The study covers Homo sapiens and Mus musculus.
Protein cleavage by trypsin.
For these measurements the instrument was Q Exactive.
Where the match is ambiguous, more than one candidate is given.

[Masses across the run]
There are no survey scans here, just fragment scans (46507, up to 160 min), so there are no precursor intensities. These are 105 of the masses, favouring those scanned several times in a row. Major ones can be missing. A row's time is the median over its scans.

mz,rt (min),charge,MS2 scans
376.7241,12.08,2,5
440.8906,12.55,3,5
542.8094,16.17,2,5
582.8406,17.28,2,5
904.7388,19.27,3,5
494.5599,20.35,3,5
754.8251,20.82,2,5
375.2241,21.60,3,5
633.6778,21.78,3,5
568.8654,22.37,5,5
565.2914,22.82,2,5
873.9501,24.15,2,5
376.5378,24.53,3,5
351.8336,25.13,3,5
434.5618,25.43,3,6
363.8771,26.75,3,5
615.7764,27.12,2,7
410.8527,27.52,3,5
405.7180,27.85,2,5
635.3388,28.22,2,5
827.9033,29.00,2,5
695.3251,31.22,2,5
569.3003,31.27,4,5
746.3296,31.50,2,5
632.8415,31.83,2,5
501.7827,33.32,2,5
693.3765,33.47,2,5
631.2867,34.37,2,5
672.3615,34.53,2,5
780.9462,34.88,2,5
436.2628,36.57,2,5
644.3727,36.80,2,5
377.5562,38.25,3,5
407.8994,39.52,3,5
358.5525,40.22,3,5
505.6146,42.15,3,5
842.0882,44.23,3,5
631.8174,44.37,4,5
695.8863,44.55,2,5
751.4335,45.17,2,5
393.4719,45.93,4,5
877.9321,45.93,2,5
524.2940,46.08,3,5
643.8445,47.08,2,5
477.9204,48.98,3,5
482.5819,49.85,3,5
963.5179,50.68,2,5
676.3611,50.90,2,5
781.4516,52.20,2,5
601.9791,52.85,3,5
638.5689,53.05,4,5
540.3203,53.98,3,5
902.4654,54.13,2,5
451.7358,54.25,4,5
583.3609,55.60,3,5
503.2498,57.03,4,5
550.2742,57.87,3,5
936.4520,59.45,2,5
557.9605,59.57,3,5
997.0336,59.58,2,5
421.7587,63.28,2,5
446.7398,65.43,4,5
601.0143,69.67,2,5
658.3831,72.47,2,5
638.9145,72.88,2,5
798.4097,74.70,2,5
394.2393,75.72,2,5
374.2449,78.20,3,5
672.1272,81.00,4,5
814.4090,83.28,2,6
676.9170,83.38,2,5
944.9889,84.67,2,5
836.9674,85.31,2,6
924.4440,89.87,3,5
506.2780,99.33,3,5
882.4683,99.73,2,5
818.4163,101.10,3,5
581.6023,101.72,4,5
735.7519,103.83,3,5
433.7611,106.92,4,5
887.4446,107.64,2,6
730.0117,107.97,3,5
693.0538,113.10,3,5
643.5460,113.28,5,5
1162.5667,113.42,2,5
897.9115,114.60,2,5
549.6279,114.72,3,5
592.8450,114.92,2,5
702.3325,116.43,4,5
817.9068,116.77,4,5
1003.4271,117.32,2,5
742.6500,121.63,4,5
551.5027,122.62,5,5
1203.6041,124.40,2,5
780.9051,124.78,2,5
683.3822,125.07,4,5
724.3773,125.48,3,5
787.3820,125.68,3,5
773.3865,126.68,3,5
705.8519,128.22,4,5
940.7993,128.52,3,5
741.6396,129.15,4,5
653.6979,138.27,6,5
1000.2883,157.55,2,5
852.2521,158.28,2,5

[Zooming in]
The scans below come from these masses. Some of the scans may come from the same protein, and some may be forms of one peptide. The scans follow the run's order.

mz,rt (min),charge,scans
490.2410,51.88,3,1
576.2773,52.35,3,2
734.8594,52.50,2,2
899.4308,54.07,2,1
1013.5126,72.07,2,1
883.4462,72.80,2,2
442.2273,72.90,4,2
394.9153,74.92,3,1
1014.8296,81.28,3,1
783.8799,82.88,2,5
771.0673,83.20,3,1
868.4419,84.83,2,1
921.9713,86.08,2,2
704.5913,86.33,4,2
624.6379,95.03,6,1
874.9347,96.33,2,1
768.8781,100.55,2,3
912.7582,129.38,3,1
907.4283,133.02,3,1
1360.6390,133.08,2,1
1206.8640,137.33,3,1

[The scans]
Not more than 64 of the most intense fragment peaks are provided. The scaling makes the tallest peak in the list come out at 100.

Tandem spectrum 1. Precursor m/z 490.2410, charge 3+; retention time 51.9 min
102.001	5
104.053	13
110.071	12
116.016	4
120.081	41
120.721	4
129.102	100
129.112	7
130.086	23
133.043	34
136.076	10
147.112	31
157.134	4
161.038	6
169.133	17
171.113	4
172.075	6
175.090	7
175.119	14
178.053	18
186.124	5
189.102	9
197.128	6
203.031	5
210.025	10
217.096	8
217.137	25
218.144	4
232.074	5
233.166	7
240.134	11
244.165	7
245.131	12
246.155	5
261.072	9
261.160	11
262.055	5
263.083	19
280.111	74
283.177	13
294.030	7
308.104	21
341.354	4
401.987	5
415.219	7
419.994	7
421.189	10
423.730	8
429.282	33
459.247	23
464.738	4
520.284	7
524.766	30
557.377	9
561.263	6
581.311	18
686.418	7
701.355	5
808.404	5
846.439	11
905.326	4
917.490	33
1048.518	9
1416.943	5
Rank 1: C[Carbamidomethyl]FLMAC[Carbamidomethyl]EKPGKK, high
Protein: Cytochrome c oxidase assembly factor 7 (COA7, Q96BR5)
What each peak is:
m/z 129.102: y1-H2O
m/z 280.111: a2
m/z 120.081: imm. F
m/z 133.043: a1
m/z 917.490: y8
m/z 429.282: y4
m/z 147.112: y1
m/z 524.766: y9²⁺
m/z 217.137: internal LM-CO
m/z 459.247: y8²⁺
m/z 130.086: y1-NH3
m/z 308.104: b2
m/z 581.311: y10²⁺
m/z 283.177: internal KPG
m/z 104.053: imm. M
m/z 245.131: internal LM
m/z 846.439: y7
m/z 261.160: internal FL
m/z 421.189: b3
m/z 1048.518: y9
m/z 557.377: y5
m/z 423.730: y7²⁺
m/z 686.418: y6
m/z 233.166: internal FL-CO
m/z 415.219: y7-NH3²⁺
m/z 186.124: internal GK
m/z 232.074: internal AC[Carbamidomethyl]

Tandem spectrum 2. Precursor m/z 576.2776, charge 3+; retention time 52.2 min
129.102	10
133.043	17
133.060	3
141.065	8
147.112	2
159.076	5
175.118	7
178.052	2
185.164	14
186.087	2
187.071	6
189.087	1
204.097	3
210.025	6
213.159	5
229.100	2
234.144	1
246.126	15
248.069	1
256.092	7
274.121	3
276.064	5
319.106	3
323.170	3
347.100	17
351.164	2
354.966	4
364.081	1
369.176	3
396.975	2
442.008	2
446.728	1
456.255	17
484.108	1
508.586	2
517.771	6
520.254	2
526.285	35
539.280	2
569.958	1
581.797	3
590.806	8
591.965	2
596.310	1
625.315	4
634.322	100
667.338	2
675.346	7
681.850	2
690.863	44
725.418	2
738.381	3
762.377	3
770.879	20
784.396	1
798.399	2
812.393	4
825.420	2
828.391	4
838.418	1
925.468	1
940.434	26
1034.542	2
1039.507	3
Rank 1: ADC[Carbamidomethyl]ISEPVNREPPSR, high
Protein: Glycerol-3-phosphate dehydrogenase, mitochondrial (GPD2, P43304)
What each peak is:
m/z 634.322: y11²⁺
m/z 690.863: y12²⁺
m/z 526.285: y9²⁺
m/z 770.879: y13²⁺
m/z 133.043: imm. C(cam)
m/z 347.100: b3
m/z 456.255: y4
m/z 246.126: internal C[Carbamidomethyl]I-CO
m/z 590.806: y10²⁺
m/z 175.118: y1
m/z 517.771: y9-NH3²⁺
m/z 187.071: b2
m/z 276.064: internal DC[Carbamidomethyl]
m/z 159.076: a2
m/z 828.391: y14²⁺
m/z 625.315: y11-H2O²⁺
m/z 319.106: a3
m/z 274.121: internal C[Carbamidomethyl]I
m/z 581.797: y10-H2O²⁺
m/z 1034.542: y9-NH3
m/z 838.418: y7-NH3
m/z 596.310: internal PVNRE
m/z 248.069: internal DC[Carbamidomethyl]-CO

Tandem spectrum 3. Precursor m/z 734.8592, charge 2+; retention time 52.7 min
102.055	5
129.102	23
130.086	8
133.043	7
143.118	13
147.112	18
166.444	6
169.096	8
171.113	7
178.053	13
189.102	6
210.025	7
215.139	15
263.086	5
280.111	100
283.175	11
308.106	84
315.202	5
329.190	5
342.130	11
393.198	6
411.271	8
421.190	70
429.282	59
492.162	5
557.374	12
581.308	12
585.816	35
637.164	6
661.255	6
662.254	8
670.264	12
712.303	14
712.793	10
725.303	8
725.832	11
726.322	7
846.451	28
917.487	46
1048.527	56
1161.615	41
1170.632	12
Same neutral mass as scan 1, in a different charge state. Shared peaks include that scan's b3, y1, y4, y5, y7, y8, y9 and y10²⁺.
Rank 1: C[Carbamidomethyl]FLMAC[Carbamidomethyl]EKPGKK, high
Protein: Cytochrome c oxidase assembly factor 7 (COA7, Q96BR5)
What each peak is:
m/z 280.111: a2
m/z 308.106: b2
m/z 421.190: b3
m/z 429.282: y4
m/z 1048.527: y9
m/z 917.487: y8
m/z 1161.615: y10
m/z 846.451: y7
m/z 129.102: y1-H2O
m/z 147.112: y1
m/z 581.308: y10²⁺
m/z 557.374: y5
m/z 283.175: internal KPG
m/z 130.086: y1-NH3
m/z 411.271: y4-H2O
m/z 133.043: a1
m/z 393.198: a3
m/z 315.202: y3-NH3
m/z 102.055: imm. E

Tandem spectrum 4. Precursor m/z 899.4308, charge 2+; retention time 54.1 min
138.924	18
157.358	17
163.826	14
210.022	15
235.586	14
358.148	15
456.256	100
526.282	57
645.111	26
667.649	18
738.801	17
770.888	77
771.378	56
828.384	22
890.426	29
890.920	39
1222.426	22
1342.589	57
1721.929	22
Compared with scan 2, the neutral mass is about 71.04 Da heavier. Shared peaks include scan 2's y4, y9²⁺, y13²⁺ and y14²⁺.
Rank 1: AADC[Carbamidomethyl]ISEPVNREPPSR, fairly high
Protein: Glycerol-3-phosphate dehydrogenase, mitochondrial (GPD2, P43304)
What each peak is:
m/z 456.256: y4
m/z 770.888: y13²⁺
m/z 526.282: y9²⁺
m/z 1342.589: b12
m/z 890.920: prec-NH3²⁺
m/z 890.426: prec-H2O²⁺
m/z 828.384: y14²⁺

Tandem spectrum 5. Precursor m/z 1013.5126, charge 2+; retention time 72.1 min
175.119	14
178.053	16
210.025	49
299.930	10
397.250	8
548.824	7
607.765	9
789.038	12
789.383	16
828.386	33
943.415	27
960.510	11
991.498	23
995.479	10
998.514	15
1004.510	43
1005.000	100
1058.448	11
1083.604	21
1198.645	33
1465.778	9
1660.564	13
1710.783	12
Rank 1: GLKTALVERDDFSSGTSSR, fairly high
Protein: Glycerol-3-phosphate dehydrogenase, mitochondrial (GPD2, P43304)
What each peak is:
m/z 1005.000: prec-NH3²⁺
m/z 1004.510: prec-H2O²⁺
m/z 828.386: y8
m/z 1198.645: b11
m/z 943.415: y9
m/z 1083.604: b10
m/z 175.119: y1
m/z 1710.783: y16-NH3
m/z 1058.448: y10
m/z 607.765: y11²⁺

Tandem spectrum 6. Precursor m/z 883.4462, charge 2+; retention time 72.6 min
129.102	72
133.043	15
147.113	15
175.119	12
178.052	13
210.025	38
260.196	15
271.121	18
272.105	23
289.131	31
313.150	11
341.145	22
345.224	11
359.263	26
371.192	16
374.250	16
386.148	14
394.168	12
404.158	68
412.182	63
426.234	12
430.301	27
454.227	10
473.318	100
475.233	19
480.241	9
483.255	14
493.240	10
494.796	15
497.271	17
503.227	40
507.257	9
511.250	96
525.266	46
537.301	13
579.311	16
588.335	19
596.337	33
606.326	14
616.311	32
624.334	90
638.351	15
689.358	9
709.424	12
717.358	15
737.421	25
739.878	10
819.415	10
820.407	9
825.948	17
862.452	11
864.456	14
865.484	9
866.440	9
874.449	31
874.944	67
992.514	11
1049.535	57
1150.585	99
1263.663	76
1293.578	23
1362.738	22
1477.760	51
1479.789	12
Rank 1: C[Carbamidomethyl]KDVLTGQEFDVRAK, high
Protein: Glycerol-3-phosphate dehydrogenase, mitochondrial (GPD2, P43304)
What each peak is:
m/z 473.318: y4
m/z 1150.585: y10
m/z 1263.663: y11
m/z 129.102: y1-H2O
m/z 404.158: b3
m/z 1049.535: y9
m/z 1477.760: y13
m/z 525.266: y9²⁺
m/z 503.227: b4
m/z 616.311: b5
m/z 289.131: b2
m/z 874.449: prec-H2O²⁺
m/z 272.105: b2-NH3
m/z 1293.578: b11
m/z 1362.738: y12
m/z 475.233: a4
m/z 271.121: b2-H2O
m/z 374.250: y3
m/z 133.043: a1
m/z 717.358: b6
m/z 147.113: y1
m/z 864.456: y7
m/z 386.148: b3-H2O
m/z 992.514: y8

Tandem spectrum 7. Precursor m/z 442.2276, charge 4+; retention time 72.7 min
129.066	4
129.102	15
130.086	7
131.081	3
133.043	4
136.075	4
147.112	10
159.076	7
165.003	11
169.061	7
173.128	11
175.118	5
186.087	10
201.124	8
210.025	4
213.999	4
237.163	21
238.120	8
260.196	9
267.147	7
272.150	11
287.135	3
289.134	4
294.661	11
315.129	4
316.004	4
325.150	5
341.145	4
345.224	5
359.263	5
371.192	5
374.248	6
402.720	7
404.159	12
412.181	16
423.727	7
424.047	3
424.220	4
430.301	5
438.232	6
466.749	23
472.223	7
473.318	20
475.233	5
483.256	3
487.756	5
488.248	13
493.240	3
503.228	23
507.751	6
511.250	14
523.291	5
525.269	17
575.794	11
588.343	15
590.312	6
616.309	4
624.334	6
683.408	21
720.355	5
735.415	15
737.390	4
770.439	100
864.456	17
Same neutral mass as scan 6, at another charge and at about the same time. Shared peaks include scan 6's b3, b4, b5, y1, y3, y4, y7 and y9²⁺.
Rank 1: C[Carbamidomethyl]KDVLTGQEFDVRAK, high
Protein: Glycerol-3-phosphate dehydrogenase, mitochondrial (GPD2, P43304)
What each peak is:
m/z 503.228: b4
m/z 237.163: y4²⁺
m/z 473.318: y4
m/z 525.269: y9²⁺
m/z 864.456: y7
m/z 129.102: y1-H2O
m/z 735.415: y6
m/z 588.343: y5
m/z 488.248: y8-NH3²⁺
m/z 404.159: b3
m/z 575.794: y10²⁺
m/z 147.112: y1
m/z 201.124: y2-NH3
m/z 423.727: y7-H2O²⁺
m/z 130.086: y1-NH3
m/z 374.248: y3
m/z 487.756: y8-H2O²⁺
m/z 475.233: a4
m/z 424.220: y7-NH3²⁺
m/z 289.134: b2
m/z 616.309: b5
m/z 315.129: internal GQE
m/z 133.043: a1
m/z 287.135: internal TGQ

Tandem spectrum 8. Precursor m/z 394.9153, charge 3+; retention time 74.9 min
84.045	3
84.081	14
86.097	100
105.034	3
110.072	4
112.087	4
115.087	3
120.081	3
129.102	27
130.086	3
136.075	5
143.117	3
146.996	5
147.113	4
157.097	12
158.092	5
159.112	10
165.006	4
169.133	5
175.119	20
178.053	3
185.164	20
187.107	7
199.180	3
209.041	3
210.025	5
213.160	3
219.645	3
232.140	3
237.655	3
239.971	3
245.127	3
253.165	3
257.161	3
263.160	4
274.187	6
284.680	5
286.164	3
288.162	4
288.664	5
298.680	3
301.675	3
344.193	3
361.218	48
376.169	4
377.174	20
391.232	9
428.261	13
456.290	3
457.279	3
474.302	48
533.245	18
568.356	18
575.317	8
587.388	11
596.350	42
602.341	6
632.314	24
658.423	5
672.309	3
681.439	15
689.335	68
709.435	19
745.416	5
Rank 1: LRTGPALLSVR, high
Protein: Glycine cleavage system H protein, mitochondrial (GCSH, P23434)
What each peak is:
m/z 86.097: imm. L/I
m/z 474.302: y4
m/z 361.218: y3
m/z 596.350: b6
m/z 175.119: y1
m/z 709.435: b7
m/z 568.356: a6
m/z 681.439: a7
m/z 428.261: b4
m/z 587.388: y5
m/z 159.112: internal SV-CO
m/z 187.107: internal SV
m/z 274.187: y2
m/z 158.092: y1-NH3
m/z 658.423: y6
m/z 263.160: b5²⁺
m/z 112.087: imm. R-NH3
m/z 298.680: b6²⁺
m/z 456.290: y4-H2O
m/z 253.165: b2-NH3
m/z 257.161: y2-NH3
m/z 344.193: y3-NH3
m/z 457.279: y9²⁺
m/z 237.655: y4²⁺

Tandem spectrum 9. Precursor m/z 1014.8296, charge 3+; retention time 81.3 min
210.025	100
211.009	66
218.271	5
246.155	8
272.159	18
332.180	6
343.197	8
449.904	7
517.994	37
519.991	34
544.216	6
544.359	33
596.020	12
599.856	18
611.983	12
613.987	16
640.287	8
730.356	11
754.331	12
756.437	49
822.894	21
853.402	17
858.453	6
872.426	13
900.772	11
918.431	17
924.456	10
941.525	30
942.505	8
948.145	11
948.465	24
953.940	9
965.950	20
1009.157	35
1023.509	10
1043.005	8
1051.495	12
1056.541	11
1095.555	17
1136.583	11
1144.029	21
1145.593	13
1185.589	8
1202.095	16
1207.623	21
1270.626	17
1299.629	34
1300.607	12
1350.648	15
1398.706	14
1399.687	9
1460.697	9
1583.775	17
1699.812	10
Rank 1: SIAAC[Carbamidomethyl]HNVGLLAHDGQVNEDGQPDLGKAR, high
Protein: Cytochrome c oxidase assembly factor 7 (COA7, Q96BR5)
What each peak is:
m/z 756.437: y7
m/z 1009.157: prec-NH3³⁺
m/z 1299.629: y12
m/z 544.359: y5
m/z 941.525: y9
m/z 1207.623: b12
m/z 1144.029: b22²⁺
m/z 822.894: b16²⁺
m/z 272.159: b3
m/z 1095.555: y21²⁺
m/z 853.402: b8
m/z 1270.626: y24²⁺
m/z 1583.775: y15
m/z 918.431: y17²⁺
m/z 1202.095: y23²⁺
m/z 1350.648: y25²⁺
m/z 1398.706: y13
m/z 872.426: b17²⁺
m/z 1051.495: b20²⁺
m/z 754.331: b7
m/z 1136.583: b11
m/z 1056.541: y10
m/z 730.356: b14²⁺
m/z 1023.509: b10
m/z 953.940: y18²⁺
m/z 343.197: b4
m/z 1185.589: y11
m/z 246.155: y2
m/z 640.287: b6

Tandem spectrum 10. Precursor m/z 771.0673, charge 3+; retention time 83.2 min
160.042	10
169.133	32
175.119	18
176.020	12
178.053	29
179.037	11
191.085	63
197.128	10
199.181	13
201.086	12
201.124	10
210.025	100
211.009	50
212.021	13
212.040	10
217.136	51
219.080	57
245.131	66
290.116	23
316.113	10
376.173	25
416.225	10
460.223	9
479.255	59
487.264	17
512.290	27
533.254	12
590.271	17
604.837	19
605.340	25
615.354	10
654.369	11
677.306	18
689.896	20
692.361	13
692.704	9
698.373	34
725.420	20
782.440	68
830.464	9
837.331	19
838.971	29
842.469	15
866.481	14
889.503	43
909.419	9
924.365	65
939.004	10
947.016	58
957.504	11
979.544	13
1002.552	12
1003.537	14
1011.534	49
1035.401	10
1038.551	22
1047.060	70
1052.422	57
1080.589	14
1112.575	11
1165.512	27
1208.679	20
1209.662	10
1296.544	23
Rank 1: SMAEDTINAAVKTHNLKAGPSR, high
Protein: Glycerol-3-phosphate dehydrogenase, mitochondrial (GPD2, P43304)
What each peak is:
m/z 1047.060: y20²⁺
m/z 782.440: y15²⁺
m/z 191.085: a2
m/z 947.016: y18²⁺
m/z 219.080: b2
m/z 1011.534: y19²⁺
m/z 889.503: y17²⁺
m/z 698.373: y20³⁺
m/z 838.971: y16²⁺
m/z 605.340: y11²⁺+i
m/z 290.116: b3
m/z 1038.551: y20-NH3²⁺
m/z 689.896: y13²⁺
m/z 725.420: y14²⁺
m/z 1208.679: y11
m/z 604.837: y11²⁺
m/z 175.119: y1
m/z 487.264: y5
m/z 842.469: y8
m/z 1080.589: y10
m/z 979.544: y9
m/z 201.086: internal AE
m/z 1112.575: y21²⁺
m/z 654.369: y12²⁺
m/z 416.225: y4
m/z 316.113: internal AED
m/z 615.354: y6
m/z 830.464: y16-NH3²⁺
Looks chimeric with: LMMLQSC[Carbamidomethyl]SGPTC[Carbamidomethyl]R (2+, m/z 770.84): b2 245.131, b3 376.173, y5 590.271, y6 677.306, y7 837.331, y8 924.365, y9 1052.422, y10 1165.512, y11 1296.544

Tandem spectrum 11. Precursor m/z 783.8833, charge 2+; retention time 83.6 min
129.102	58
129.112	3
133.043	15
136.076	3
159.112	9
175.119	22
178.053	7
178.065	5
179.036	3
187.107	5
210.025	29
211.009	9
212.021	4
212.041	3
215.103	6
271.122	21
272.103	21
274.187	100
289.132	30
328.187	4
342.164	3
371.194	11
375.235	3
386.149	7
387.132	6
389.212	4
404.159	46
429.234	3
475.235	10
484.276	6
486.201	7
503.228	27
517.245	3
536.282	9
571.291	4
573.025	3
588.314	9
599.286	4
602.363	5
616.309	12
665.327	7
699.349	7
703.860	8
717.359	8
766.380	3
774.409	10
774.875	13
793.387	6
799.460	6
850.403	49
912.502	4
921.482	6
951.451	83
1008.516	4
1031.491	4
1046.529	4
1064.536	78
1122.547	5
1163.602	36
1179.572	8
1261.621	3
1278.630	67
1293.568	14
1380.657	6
Compared with scan 6, this peptide measures about 199.13 Da lighter. Shared peaks include scan 6's b2, b3, b4, b5, b6 and b11. Shifted by that mass: that scan's y3 to 175.119 (y1 here), y4 to 274.187 (y2 here), y7 to 665.327 (y5 here), y8 to 793.387 (y6 here), y9 to 850.403 (y7 here).
Rank 1: C[Carbamidomethyl]KDVLTGQEFDVR, high
Protein: Glycerol-3-phosphate dehydrogenase, mitochondrial (GPD2, P43304)
What each peak is:
m/z 274.187: y2
m/z 951.451: y8
m/z 1064.536: y9
m/z 1278.630: y11
m/z 850.403: y7
m/z 404.159: b3
m/z 1163.602: y10
m/z 289.132: b2
m/z 503.228: b4
m/z 175.119: y1
m/z 271.122: b2-H2O
m/z 272.103: b2-NH3
m/z 133.043: a1
m/z 1293.568: b11
m/z 774.875: prec-H2O²⁺
m/z 616.309: b5
m/z 475.235: a4
m/z 588.314: a5
m/z 536.282: y4
m/z 717.359: b6
m/z 703.860: y12²⁺
m/z 386.149: b3-H2O
m/z 665.327: y5
m/z 486.201: b4-NH3
m/z 699.349: b6-H2O
m/z 387.132: b3-NH3
m/z 793.387: y6
m/z 215.103: internal DV
m/z 187.107: internal DV-CO
m/z 389.212: y3
m/z 328.187: internal DVL
m/z 1046.529: y9-H2O
m/z 599.286: b5-NH3
m/z 129.112: imm. R
m/z 429.234: internal DVLT

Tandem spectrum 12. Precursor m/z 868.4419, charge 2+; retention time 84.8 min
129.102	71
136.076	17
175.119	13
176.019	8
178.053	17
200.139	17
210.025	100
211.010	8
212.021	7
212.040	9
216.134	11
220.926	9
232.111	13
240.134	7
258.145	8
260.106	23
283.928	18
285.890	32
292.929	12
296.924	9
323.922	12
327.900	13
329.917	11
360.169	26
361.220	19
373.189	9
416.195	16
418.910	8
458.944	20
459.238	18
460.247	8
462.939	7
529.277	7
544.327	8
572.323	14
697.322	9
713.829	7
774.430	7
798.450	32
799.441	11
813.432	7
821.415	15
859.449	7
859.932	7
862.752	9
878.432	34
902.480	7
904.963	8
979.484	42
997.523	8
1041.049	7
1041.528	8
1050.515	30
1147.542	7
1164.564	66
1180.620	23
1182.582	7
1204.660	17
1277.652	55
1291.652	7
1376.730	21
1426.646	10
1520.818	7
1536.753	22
Rank 1: AKC[Carbamidomethyl]VINATGPFTDSVR, high
Protein: Glycerol-3-phosphate dehydrogenase, mitochondrial (GPD2, P43304)
What each peak is:
m/z 1164.564: y11
m/z 1277.652: y12
m/z 979.484: y9
m/z 878.432: y8
m/z 1050.515: y10
m/z 360.169: b3
m/z 1536.753: y14
m/z 1376.730: y13
m/z 361.220: y3
m/z 459.238: b4
m/z 200.139: b2
m/z 821.415: y7
m/z 572.323: b5
m/z 175.119: y1
m/z 373.189: internal C[Carbamidomethyl]VI
m/z 544.327: a5
m/z 859.932: prec-NH3²⁺
m/z 1147.542: y11-NH3

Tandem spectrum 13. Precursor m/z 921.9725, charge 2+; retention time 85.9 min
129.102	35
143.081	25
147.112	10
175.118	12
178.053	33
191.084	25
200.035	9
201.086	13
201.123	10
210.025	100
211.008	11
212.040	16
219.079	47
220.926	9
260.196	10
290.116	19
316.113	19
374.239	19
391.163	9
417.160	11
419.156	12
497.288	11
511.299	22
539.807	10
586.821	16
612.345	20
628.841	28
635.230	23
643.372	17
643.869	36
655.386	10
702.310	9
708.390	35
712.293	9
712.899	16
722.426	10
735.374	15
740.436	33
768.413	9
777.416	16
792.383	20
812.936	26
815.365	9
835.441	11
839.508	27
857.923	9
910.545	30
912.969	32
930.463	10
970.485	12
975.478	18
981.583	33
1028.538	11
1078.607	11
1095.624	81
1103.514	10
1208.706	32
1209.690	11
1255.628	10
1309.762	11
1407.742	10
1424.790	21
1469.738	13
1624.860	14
Relative to scan 10, this peptide measures about 468.25 Da lighter. Recurring here: that scan's b2 and b3. Shifted by that mass, divided by the ion's charge: that scan's y9 to 511.299 (y4 here), y10 to 612.345 (y5 here), y11 to 740.436 (y6 here), y17²⁺ to 655.386 (y12²⁺ here), y18²⁺ to 712.899 (y13²⁺ here).
Rank 1: SMAEDTINAAVKTHNLK, high
Protein: Glycerol-3-phosphate dehydrogenase, mitochondrial (GPD2, P43304)
What each peak is:
m/z 1095.624: y10
m/z 219.079: b2
m/z 129.102: y1-H2O
m/z 981.583: y9
m/z 740.436: y6
m/z 1208.706: y11
m/z 912.969: prec-H2O²⁺
m/z 910.545: y8
m/z 839.508: y7
m/z 812.936: y15²⁺
m/z 191.084: a2
m/z 143.081: internal AA
m/z 635.230: b6
m/z 511.299: y4
m/z 1424.790: y13
m/z 792.383: b15²⁺
m/z 612.345: y5
m/z 374.239: y3
m/z 290.116: b3
m/z 316.113: internal AED
m/z 777.416: y14²⁺
m/z 712.899: y13²⁺
m/z 1624.860: y15
m/z 201.086: internal AE
m/z 419.156: b4
m/z 1078.607: y10-NH3
m/z 417.160: internal AEDT
m/z 1309.762: y12
m/z 1103.514: b11
m/z 655.386: y12²⁺
m/z 260.196: y2
m/z 539.807: y10-NH3²⁺
m/z 147.112: y1
m/z 1407.742: y13-NH3
m/z 722.426: y6-H2O
m/z 768.413: y14-H2O²⁺
m/z 391.163: a4

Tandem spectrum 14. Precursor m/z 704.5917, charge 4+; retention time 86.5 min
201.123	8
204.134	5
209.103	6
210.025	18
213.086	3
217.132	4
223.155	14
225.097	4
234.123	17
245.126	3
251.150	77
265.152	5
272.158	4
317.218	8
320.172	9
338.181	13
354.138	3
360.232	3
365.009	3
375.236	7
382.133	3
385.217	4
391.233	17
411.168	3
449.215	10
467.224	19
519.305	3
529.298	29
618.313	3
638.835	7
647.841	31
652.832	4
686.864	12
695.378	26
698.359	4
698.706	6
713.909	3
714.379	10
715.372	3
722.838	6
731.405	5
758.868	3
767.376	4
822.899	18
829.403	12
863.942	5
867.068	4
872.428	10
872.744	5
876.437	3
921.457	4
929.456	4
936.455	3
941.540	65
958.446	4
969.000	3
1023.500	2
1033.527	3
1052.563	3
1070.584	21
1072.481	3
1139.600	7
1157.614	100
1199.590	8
Relative to scan 9, the neutral mass is about 227.13 Da lighter. Recurring here: scan 9's b3, b10, b16²⁺ and b17²⁺. Shifted by that mass: that scan's y7 to 529.298 (y5 here), y9 to 714.379 (y7 here), y10 to 829.403 (y8 here), y11 to 958.446 (y9 here), y12 to 1072.481 (y10 here).
Rank 1: SIAAC[Carbamidomethyl]HNVGLLAHDGQVNEDGQPDLGK, fairly high
Protein: Cytochrome c oxidase assembly factor 7 (COA7, Q96BR5)
What each peak is:
m/z 529.298: y5
m/z 822.899: b16²⁺
m/z 829.403: y8
m/z 872.428: b17²⁺
m/z 714.379: y7
m/z 320.172: y6-H2O²⁺
m/z 317.218: y3
m/z 201.123: b2
m/z 265.152: y5²⁺
m/z 204.134: y2
m/z 958.446: y9
m/z 929.456: b18²⁺
m/z 272.158: b3
m/z 758.868: b15²⁺
m/z 1072.481: y10
m/z 1023.500: b10
Looks chimeric with: LHSEPILQDLSR (2+, m/z 704.38): b2 251.150, b3 338.181, y3 375.236, b4 467.224, y6 731.405, y8 941.540, b9 1033.527, y9 1070.584, y10 1157.614

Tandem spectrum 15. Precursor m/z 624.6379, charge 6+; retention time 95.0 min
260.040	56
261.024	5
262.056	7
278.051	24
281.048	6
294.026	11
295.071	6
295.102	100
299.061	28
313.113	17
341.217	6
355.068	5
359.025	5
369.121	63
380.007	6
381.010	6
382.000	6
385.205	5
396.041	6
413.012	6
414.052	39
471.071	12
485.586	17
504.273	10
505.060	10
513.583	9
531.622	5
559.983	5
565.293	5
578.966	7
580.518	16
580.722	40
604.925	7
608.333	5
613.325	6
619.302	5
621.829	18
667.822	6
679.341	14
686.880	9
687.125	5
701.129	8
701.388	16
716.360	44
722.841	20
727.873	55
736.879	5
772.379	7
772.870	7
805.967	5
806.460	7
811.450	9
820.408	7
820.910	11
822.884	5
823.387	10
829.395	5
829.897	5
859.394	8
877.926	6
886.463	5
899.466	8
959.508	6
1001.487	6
Rank 1: SIAAC[Carbamidomethyl]HNVGLLAHDGQVNEDGQPDLGKARDYYTR at M+2, low
Protein: Cytochrome c oxidase assembly factor 7 (COA7, Q96BR5), if the peptide is right
What each peak is:
m/z 727.873: y12²⁺
m/z 621.829: y10²⁺
m/z 485.586: y12³⁺
m/z 679.341: y11²⁺
m/z 820.910: y14²⁺+i
m/z 823.387: b16²⁺+i
m/z 820.408: y14²⁺
m/z 877.926: y15²⁺
m/z 613.325: y10-NH3²⁺
m/z 822.884: b16²⁺
m/z 565.293: y9²⁺

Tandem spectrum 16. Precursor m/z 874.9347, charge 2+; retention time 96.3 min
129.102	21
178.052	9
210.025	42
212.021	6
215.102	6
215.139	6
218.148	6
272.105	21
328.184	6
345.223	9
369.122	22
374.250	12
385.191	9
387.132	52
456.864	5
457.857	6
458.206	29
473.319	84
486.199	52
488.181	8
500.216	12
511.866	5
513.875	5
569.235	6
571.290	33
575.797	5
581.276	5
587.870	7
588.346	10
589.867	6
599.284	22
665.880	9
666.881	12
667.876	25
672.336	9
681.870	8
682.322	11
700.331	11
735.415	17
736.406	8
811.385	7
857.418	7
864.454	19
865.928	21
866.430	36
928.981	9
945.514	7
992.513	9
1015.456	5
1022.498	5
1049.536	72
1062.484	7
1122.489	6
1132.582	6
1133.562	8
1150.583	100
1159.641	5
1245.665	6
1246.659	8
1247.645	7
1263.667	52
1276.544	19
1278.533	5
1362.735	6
Against scan 6, the neutral mass is about 17.02 Da lighter. Recurring here: scan 6's y3, y4, y7, y8, y9, y10, y11 and y12. Shifted by that mass: that scan's b2 to 272.105, b3 to 387.132, b4 to 486.199, b5 to 599.284, b6 to 700.331.
Rank 1: C[Pyro-carbamidomethyl]KDVLTGQEFDVRAK, medium
Protein: Glycerol-3-phosphate dehydrogenase, mitochondrial (GPD2, P43304), if the peptide is right
What each peak is:
m/z 1150.583: y10
m/z 473.319: y4
m/z 1049.536: y9
m/z 486.199: b4
m/z 387.132: b3
m/z 1263.667: y11
m/z 866.430: prec-H2O²⁺+i
m/z 571.290: a5
m/z 458.206: a4
m/z 599.284: b5
m/z 369.122: b3-H2O
m/z 129.102: y1-H2O
m/z 865.928: prec-H2O²⁺
m/z 272.105: b2
m/z 1276.544: b11
m/z 864.454: y7
m/z 735.415: y6
m/z 374.250: y3
m/z 682.322: b6-H2O
m/z 700.331: b6
m/z 588.346: y5
m/z 992.513: y8
m/z 672.336: a6
m/z 1133.562: y10-NH3
m/z 681.870: y12²⁺
m/z 1246.659: y11-H2O+i
m/z 218.148: y2
m/z 328.184: internal DVL
m/z 215.139: internal LT
m/z 215.102: internal DV
m/z 1362.735: y12
m/z 1245.665: y11-H2O
m/z 575.797: y10²⁺

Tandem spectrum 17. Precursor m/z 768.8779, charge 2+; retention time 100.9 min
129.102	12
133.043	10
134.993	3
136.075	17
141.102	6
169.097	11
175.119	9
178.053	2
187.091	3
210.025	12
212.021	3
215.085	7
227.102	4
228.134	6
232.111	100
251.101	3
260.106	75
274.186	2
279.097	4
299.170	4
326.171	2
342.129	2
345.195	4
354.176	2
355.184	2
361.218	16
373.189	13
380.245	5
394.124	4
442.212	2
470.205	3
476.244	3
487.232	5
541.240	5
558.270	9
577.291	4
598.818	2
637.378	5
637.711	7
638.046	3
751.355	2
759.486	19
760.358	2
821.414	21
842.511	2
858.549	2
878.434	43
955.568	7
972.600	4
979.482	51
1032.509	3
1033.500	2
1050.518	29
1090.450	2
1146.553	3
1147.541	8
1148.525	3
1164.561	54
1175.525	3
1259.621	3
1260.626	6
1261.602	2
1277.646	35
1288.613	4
Against scan 12, the neutral mass is about 199.13 Da lighter. Shared peaks include scan 12's y1, y3, y7, y8, y9, y10, y11 and y12. Shifted by that mass: that scan's b4 to 260.106 (b2 here), b5 to 373.189 (b3 here).
Rank 1: C[Carbamidomethyl]VINATGPFTDSVR, high
Protein: Glycerol-3-phosphate dehydrogenase, mitochondrial (GPD2, P43304)
What each peak is:
m/z 232.111: a2
m/z 260.106: b2
m/z 1164.561: y11
m/z 979.482: y9
m/z 878.434: y8
m/z 1277.646: y12
m/z 1050.518: y10
m/z 821.414: y7
m/z 361.218: y3
m/z 373.189: b3
m/z 133.043: a1
m/z 175.119: y1
m/z 558.270: b5
m/z 1147.541: y11-NH3
m/z 228.134: internal IN
m/z 1260.626: y12-NH3
m/z 541.240: b5-NH3
m/z 487.232: b4
m/z 345.195: a3
m/z 577.291: y5
m/z 299.170: internal INA
m/z 1146.553: y11-H2O
m/z 1032.509: y10-H2O
m/z 476.244: y4
m/z 470.205: b4-NH3
m/z 760.358: prec-NH3²⁺
m/z 1033.500: y10-NH3
m/z 274.186: y2

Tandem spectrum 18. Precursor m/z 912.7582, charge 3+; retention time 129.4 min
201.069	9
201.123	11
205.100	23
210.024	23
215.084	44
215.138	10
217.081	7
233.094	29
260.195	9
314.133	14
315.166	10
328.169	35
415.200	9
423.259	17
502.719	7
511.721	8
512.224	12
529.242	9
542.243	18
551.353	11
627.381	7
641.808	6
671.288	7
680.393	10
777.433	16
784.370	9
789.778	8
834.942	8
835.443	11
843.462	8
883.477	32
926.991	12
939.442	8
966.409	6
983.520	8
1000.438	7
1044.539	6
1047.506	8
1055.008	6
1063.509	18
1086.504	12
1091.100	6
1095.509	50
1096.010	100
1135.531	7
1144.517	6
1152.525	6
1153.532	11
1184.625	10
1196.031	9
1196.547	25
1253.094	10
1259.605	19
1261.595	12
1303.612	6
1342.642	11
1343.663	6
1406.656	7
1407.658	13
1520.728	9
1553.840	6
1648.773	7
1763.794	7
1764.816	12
Rank 1: MTLSNPSELDELM[Oxidation]SEEAYEKYIK, high
Protein: Glycine cleavage system H protein, mitochondrial (GCSH, P23434)
What each peak is:
m/z 1096.010: y18²⁺+i
m/z 1095.509: y18²⁺
m/z 215.084: b2-H2O
m/z 328.169: b3-H2O
m/z 233.094: b2
m/z 205.100: a2
m/z 1259.605: y10
m/z 1063.509: y18-CH4SO²⁺
m/z 542.243: internal PSELD
m/z 423.259: y3
m/z 314.133: internal PSE
m/z 1086.504: y18-H2O²⁺
m/z 551.353: y4
m/z 1342.642: y11-CH4SO
m/z 680.393: y5
m/z 315.166: internal LSN
m/z 1196.031: y20²⁺
m/z 260.195: y2
m/z 529.242: b5-H2O
m/z 415.200: b4-H2O
m/z 843.462: y6
m/z 1763.794: y14
m/z 671.288: internal PSELDE
m/z 1406.656: y11
m/z 1648.773: y13
m/z 1152.525: y19²⁺

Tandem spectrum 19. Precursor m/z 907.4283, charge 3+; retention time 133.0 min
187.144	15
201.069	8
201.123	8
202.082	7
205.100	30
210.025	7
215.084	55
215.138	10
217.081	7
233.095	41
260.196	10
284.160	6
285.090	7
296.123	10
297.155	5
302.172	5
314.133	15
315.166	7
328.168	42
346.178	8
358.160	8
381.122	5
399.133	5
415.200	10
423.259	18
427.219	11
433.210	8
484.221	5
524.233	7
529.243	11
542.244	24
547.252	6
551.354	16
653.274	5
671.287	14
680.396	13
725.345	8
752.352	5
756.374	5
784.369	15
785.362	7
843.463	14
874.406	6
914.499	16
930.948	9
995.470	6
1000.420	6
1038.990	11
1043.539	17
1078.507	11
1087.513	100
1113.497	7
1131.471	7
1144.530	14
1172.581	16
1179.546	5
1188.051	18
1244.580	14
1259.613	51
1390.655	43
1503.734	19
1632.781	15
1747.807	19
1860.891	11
Against scan 18, this peptide measures about 15.99 Da lighter. Shared peaks include scan 18's b2, y2, y3, y4, y5, y6 and y10. Moved by the same mass, divided by the ion's charge: scan 18's y11 to 1390.655, y13 to 1632.781, y14 to 1747.807, y18²⁺ to 1087.513, y19²⁺ to 1144.530.
Rank 1: MTLSNPSELDELMSEEAYEKYIK, high
Protein: Glycine cleavage system H protein, mitochondrial (GCSH, P23434)
What each peak is:
m/z 1087.513: y18²⁺
m/z 215.084: b2-H2O
m/z 1259.613: y10
m/z 1390.655: y11
m/z 328.168: b3-H2O
m/z 233.095: b2
m/z 205.100: a2
m/z 542.244: internal PSELD
m/z 1747.807: y14
m/z 1503.734: y12
m/z 423.259: y3
m/z 1188.051: y20²⁺
m/z 1043.539: y8
m/z 914.499: y7
m/z 1172.581: y9
m/z 551.354: y4
m/z 314.133: internal PSE
m/z 187.144: internal TL-CO
m/z 1632.781: y13
m/z 843.463: y6
m/z 671.287: internal PSELDE
m/z 1244.580: y21²⁺
m/z 1144.530: y19²⁺
m/z 680.396: y5
m/z 1038.990: y17²⁺
m/z 427.219: internal PSEL
m/z 529.243: b5-H2O
m/z 1860.891: y15
m/z 1078.507: y18-H2O²⁺
m/z 415.200: b4-H2O
m/z 215.138: internal TL
m/z 260.196: y2
m/z 296.123: internal PSE-H2O
m/z 930.948: y15²⁺
m/z 201.123: internal LS
m/z 346.178: b3
m/z 433.210: b4
m/z 358.160: internal ELD
m/z 217.081: internal SE
m/z 315.166: internal LSN
m/z 202.082: internal SN
m/z 995.470: y16²⁺
m/z 547.252: b5
m/z 874.406: y14²⁺
m/z 284.160: internal TLS-H2O
m/z 297.155: internal LSN-H2O
m/z 302.172: internal TLS
m/z 1179.546: y20-NH3²⁺

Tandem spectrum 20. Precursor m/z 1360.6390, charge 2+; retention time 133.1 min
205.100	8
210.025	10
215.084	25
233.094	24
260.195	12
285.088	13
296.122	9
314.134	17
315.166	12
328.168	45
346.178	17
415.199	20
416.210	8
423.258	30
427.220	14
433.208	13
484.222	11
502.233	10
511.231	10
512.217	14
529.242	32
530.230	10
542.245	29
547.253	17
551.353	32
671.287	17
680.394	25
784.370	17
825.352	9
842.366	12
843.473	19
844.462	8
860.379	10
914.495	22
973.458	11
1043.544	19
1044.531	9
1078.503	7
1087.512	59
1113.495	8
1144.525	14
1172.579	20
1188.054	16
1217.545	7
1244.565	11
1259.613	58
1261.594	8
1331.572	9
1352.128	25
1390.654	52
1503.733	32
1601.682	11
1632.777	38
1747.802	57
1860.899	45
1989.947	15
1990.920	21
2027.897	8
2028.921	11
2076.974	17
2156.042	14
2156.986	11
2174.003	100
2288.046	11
Same neutral mass as scan 19, in a different charge state and at about the same time. The peaks in common include that scan's y11, y12, y13, y14, y15, y18²⁺, y19²⁺ and y20²⁺.
Rank 1: MTLSNPSELDELMSEEAYEKYIK, high
Protein: Glycine cleavage system H protein, mitochondrial (GCSH, P23434)
What each peak is:
m/z 2174.003: y18
m/z 1087.512: y18²⁺
m/z 1259.613: y10
m/z 1747.802: y14
m/z 1390.654: y11
m/z 328.168: b3-H2O
m/z 1860.899: y15
m/z 1632.777: y13
m/z 551.353: y4
m/z 1503.733: y12
m/z 529.242: b5-H2O
m/z 423.258: y3
m/z 542.245: internal PSELD
m/z 680.394: y5
m/z 215.084: b2-H2O
m/z 1352.128: prec-NH3²⁺
m/z 233.094: b2
m/z 914.495: y7
m/z 415.199: b4-H2O
m/z 1172.579: y9
m/z 1043.544: y8
m/z 346.178: b3
m/z 2076.974: y17
m/z 547.253: b5
m/z 671.287: internal PSELDE
m/z 314.134: internal PSE
m/z 1188.054: y20²⁺
m/z 1989.947: y16
m/z 427.220: internal PSEL
m/z 1144.525: y19²⁺
m/z 433.208: b4
m/z 315.166: internal LSN
m/z 260.195: y2
m/z 842.366: b8-H2O
m/z 2156.986: y18-NH3
m/z 973.458: b9
m/z 2288.046: y19
m/z 860.379: b8
m/z 530.230: b5-NH3
m/z 296.122: internal PSE-H2O
m/z 205.100: a2
m/z 416.210: internal TLSN
m/z 1217.545: b11
m/z 1078.503: y18-H2O²⁺

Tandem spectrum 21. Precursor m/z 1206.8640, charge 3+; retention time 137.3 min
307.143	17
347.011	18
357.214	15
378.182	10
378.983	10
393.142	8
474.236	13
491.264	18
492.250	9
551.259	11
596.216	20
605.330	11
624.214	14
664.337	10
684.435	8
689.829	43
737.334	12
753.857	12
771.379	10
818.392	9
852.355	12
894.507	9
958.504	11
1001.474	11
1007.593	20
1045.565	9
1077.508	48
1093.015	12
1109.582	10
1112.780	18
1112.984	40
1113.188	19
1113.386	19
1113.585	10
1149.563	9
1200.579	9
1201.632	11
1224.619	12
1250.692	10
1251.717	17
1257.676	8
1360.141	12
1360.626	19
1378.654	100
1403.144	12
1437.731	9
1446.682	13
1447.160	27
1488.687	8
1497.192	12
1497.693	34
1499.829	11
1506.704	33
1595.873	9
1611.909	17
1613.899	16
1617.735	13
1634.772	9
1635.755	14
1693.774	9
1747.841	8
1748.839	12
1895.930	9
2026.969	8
Rank 1: AC[Carbamidomethyl]DGGYTSSC[Carbamidomethyl]FNLSAMFLQ[Deamidated]GAPGFPKDMDLAC[Carbamidomethyl]K at M+1, low; alternatively AC[Carbamidomethyl]DGGYTSSC[Carbamidomethyl]FNLSAMFLQGAPGFPKDMDLAC[Carbamidomethyl]K at M+2, low
The 1 Da shift has two readings: isotope or deamidation.
Protein: Cytochrome c oxidase assembly factor 7 (COA7, Q96BR5)
What each peak is (top candidate):
m/z 1378.654: y12
m/z 1077.508: y9
m/z 689.829: y12²⁺
m/z 1497.693: y27²⁺
m/z 1506.704: y14
m/z 1447.160: y26²⁺
m/z 596.216: a6
m/z 1360.626: y12-H2O
m/z 491.264: y4
m/z 307.143: y2
m/z 624.214: b6
m/z 1635.755: y15
m/z 1617.735: y15-H2O
m/z 474.236: y4-NH3
m/z 1748.839: y16
m/z 737.334: y6
m/z 753.857: y14²⁺
m/z 1360.141: y24²⁺
m/z 852.355: y7
m/z 1093.015: y20²⁺
m/z 378.182: y3
m/z 1693.774: y31²⁺
m/z 1895.930: y17
m/z 818.392: y15²⁺
m/z 1149.563: y21²⁺
m/z 1488.687: y14-H2O
m/z 2026.969: y18
m/z 393.142: internal DGGY

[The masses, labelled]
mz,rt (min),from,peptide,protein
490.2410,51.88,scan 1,C[Carbamidomethyl]FLMAC[Carbamidomethyl]EKPGKK,COA7
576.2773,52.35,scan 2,ADC[Carbamidomethyl]ISEPVNREPPSR,GPD2
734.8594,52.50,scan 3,C[Carbamidomethyl]FLMAC[Carbamidomethyl]EKPGKK,COA7
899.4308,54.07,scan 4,AADC[Carbamidomethyl]ISEPVNREPPSR,GPD2
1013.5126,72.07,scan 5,GLKTALVERDDFSSGTSSR,GPD2
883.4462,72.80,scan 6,C[Carbamidomethyl]KDVLTGQEFDVRAK,GPD2
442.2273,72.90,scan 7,C[Carbamidomethyl]KDVLTGQEFDVRAK,GPD2
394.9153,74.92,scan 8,LRTGPALLSVR,GCSH
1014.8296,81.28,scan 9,SIAAC[Carbamidomethyl]HNVGLLAHDGQVNEDGQPDLGKAR,COA7
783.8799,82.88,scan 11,C[Carbamidomethyl]KDVLTGQEFDVR,GPD2
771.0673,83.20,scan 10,SMAEDTINAAVKTHNLKAGPSR,GPD2
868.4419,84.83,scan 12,AKC[Carbamidomethyl]VINATGPFTDSVR,GPD2
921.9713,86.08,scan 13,SMAEDTINAAVKTHNLK,GPD2
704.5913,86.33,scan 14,SIAAC[Carbamidomethyl]HNVGLLAHDGQVNEDGQPDLGK,COA7
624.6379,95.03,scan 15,SIAAC[Carbamidomethyl]HNVGLLAHDGQVNEDGQPDLGKARDYYTR at M+2 (uncertain),"COA7, if the peptide is right"
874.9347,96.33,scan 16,C[Pyro-carbamidomethyl]KDVLTGQEFDVRAK (uncertain),"GPD2, if the peptide is right"
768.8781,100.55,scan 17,C[Carbamidomethyl]VINATGPFTDSVR,GPD2
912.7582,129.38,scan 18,MTLSNPSELDELM[Oxidation]SEEAYEKYIK,GCSH
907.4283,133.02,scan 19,MTLSNPSELDELMSEEAYEKYIK,GCSH
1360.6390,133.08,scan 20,MTLSNPSELDELMSEEAYEKYIK,GCSH
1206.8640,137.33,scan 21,AC[Carbamidomethyl]DGGYTSSC[Carbamidomethyl]FNLSAMFLQ[Deamidated]GAPGFPKDMDLAC[Carbamidomethyl]K at M+1 (uncertain),COA7

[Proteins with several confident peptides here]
- Scans 1, 3, 9, 14 and 21: 4 peptides of Cytochrome c oxidase assembly factor 7 (COA7, Q96BR5). These scans cover residues 95-135 and 141-173 of its 231 residues. Scan 15 may belong here too.
- Scans 2, 4, 5, 6, 7, 10, 11, 12, 13 and 17: 9 peptides of Glycerol-3-phosphate dehydrogenase, mitochondrial (GPD2, P43304). These scans cover residues 42-57, 92-110, 270-298 and 442-463 of its 727 residues. Scan 16 may belong here too.
- Scans 8, 18, 19 and 20: 2 peptides of Glycine cleavage system H protein, mitochondrial (GCSH, P23434). These scans cover residues 41-51 and 147-169 of its 173 residues.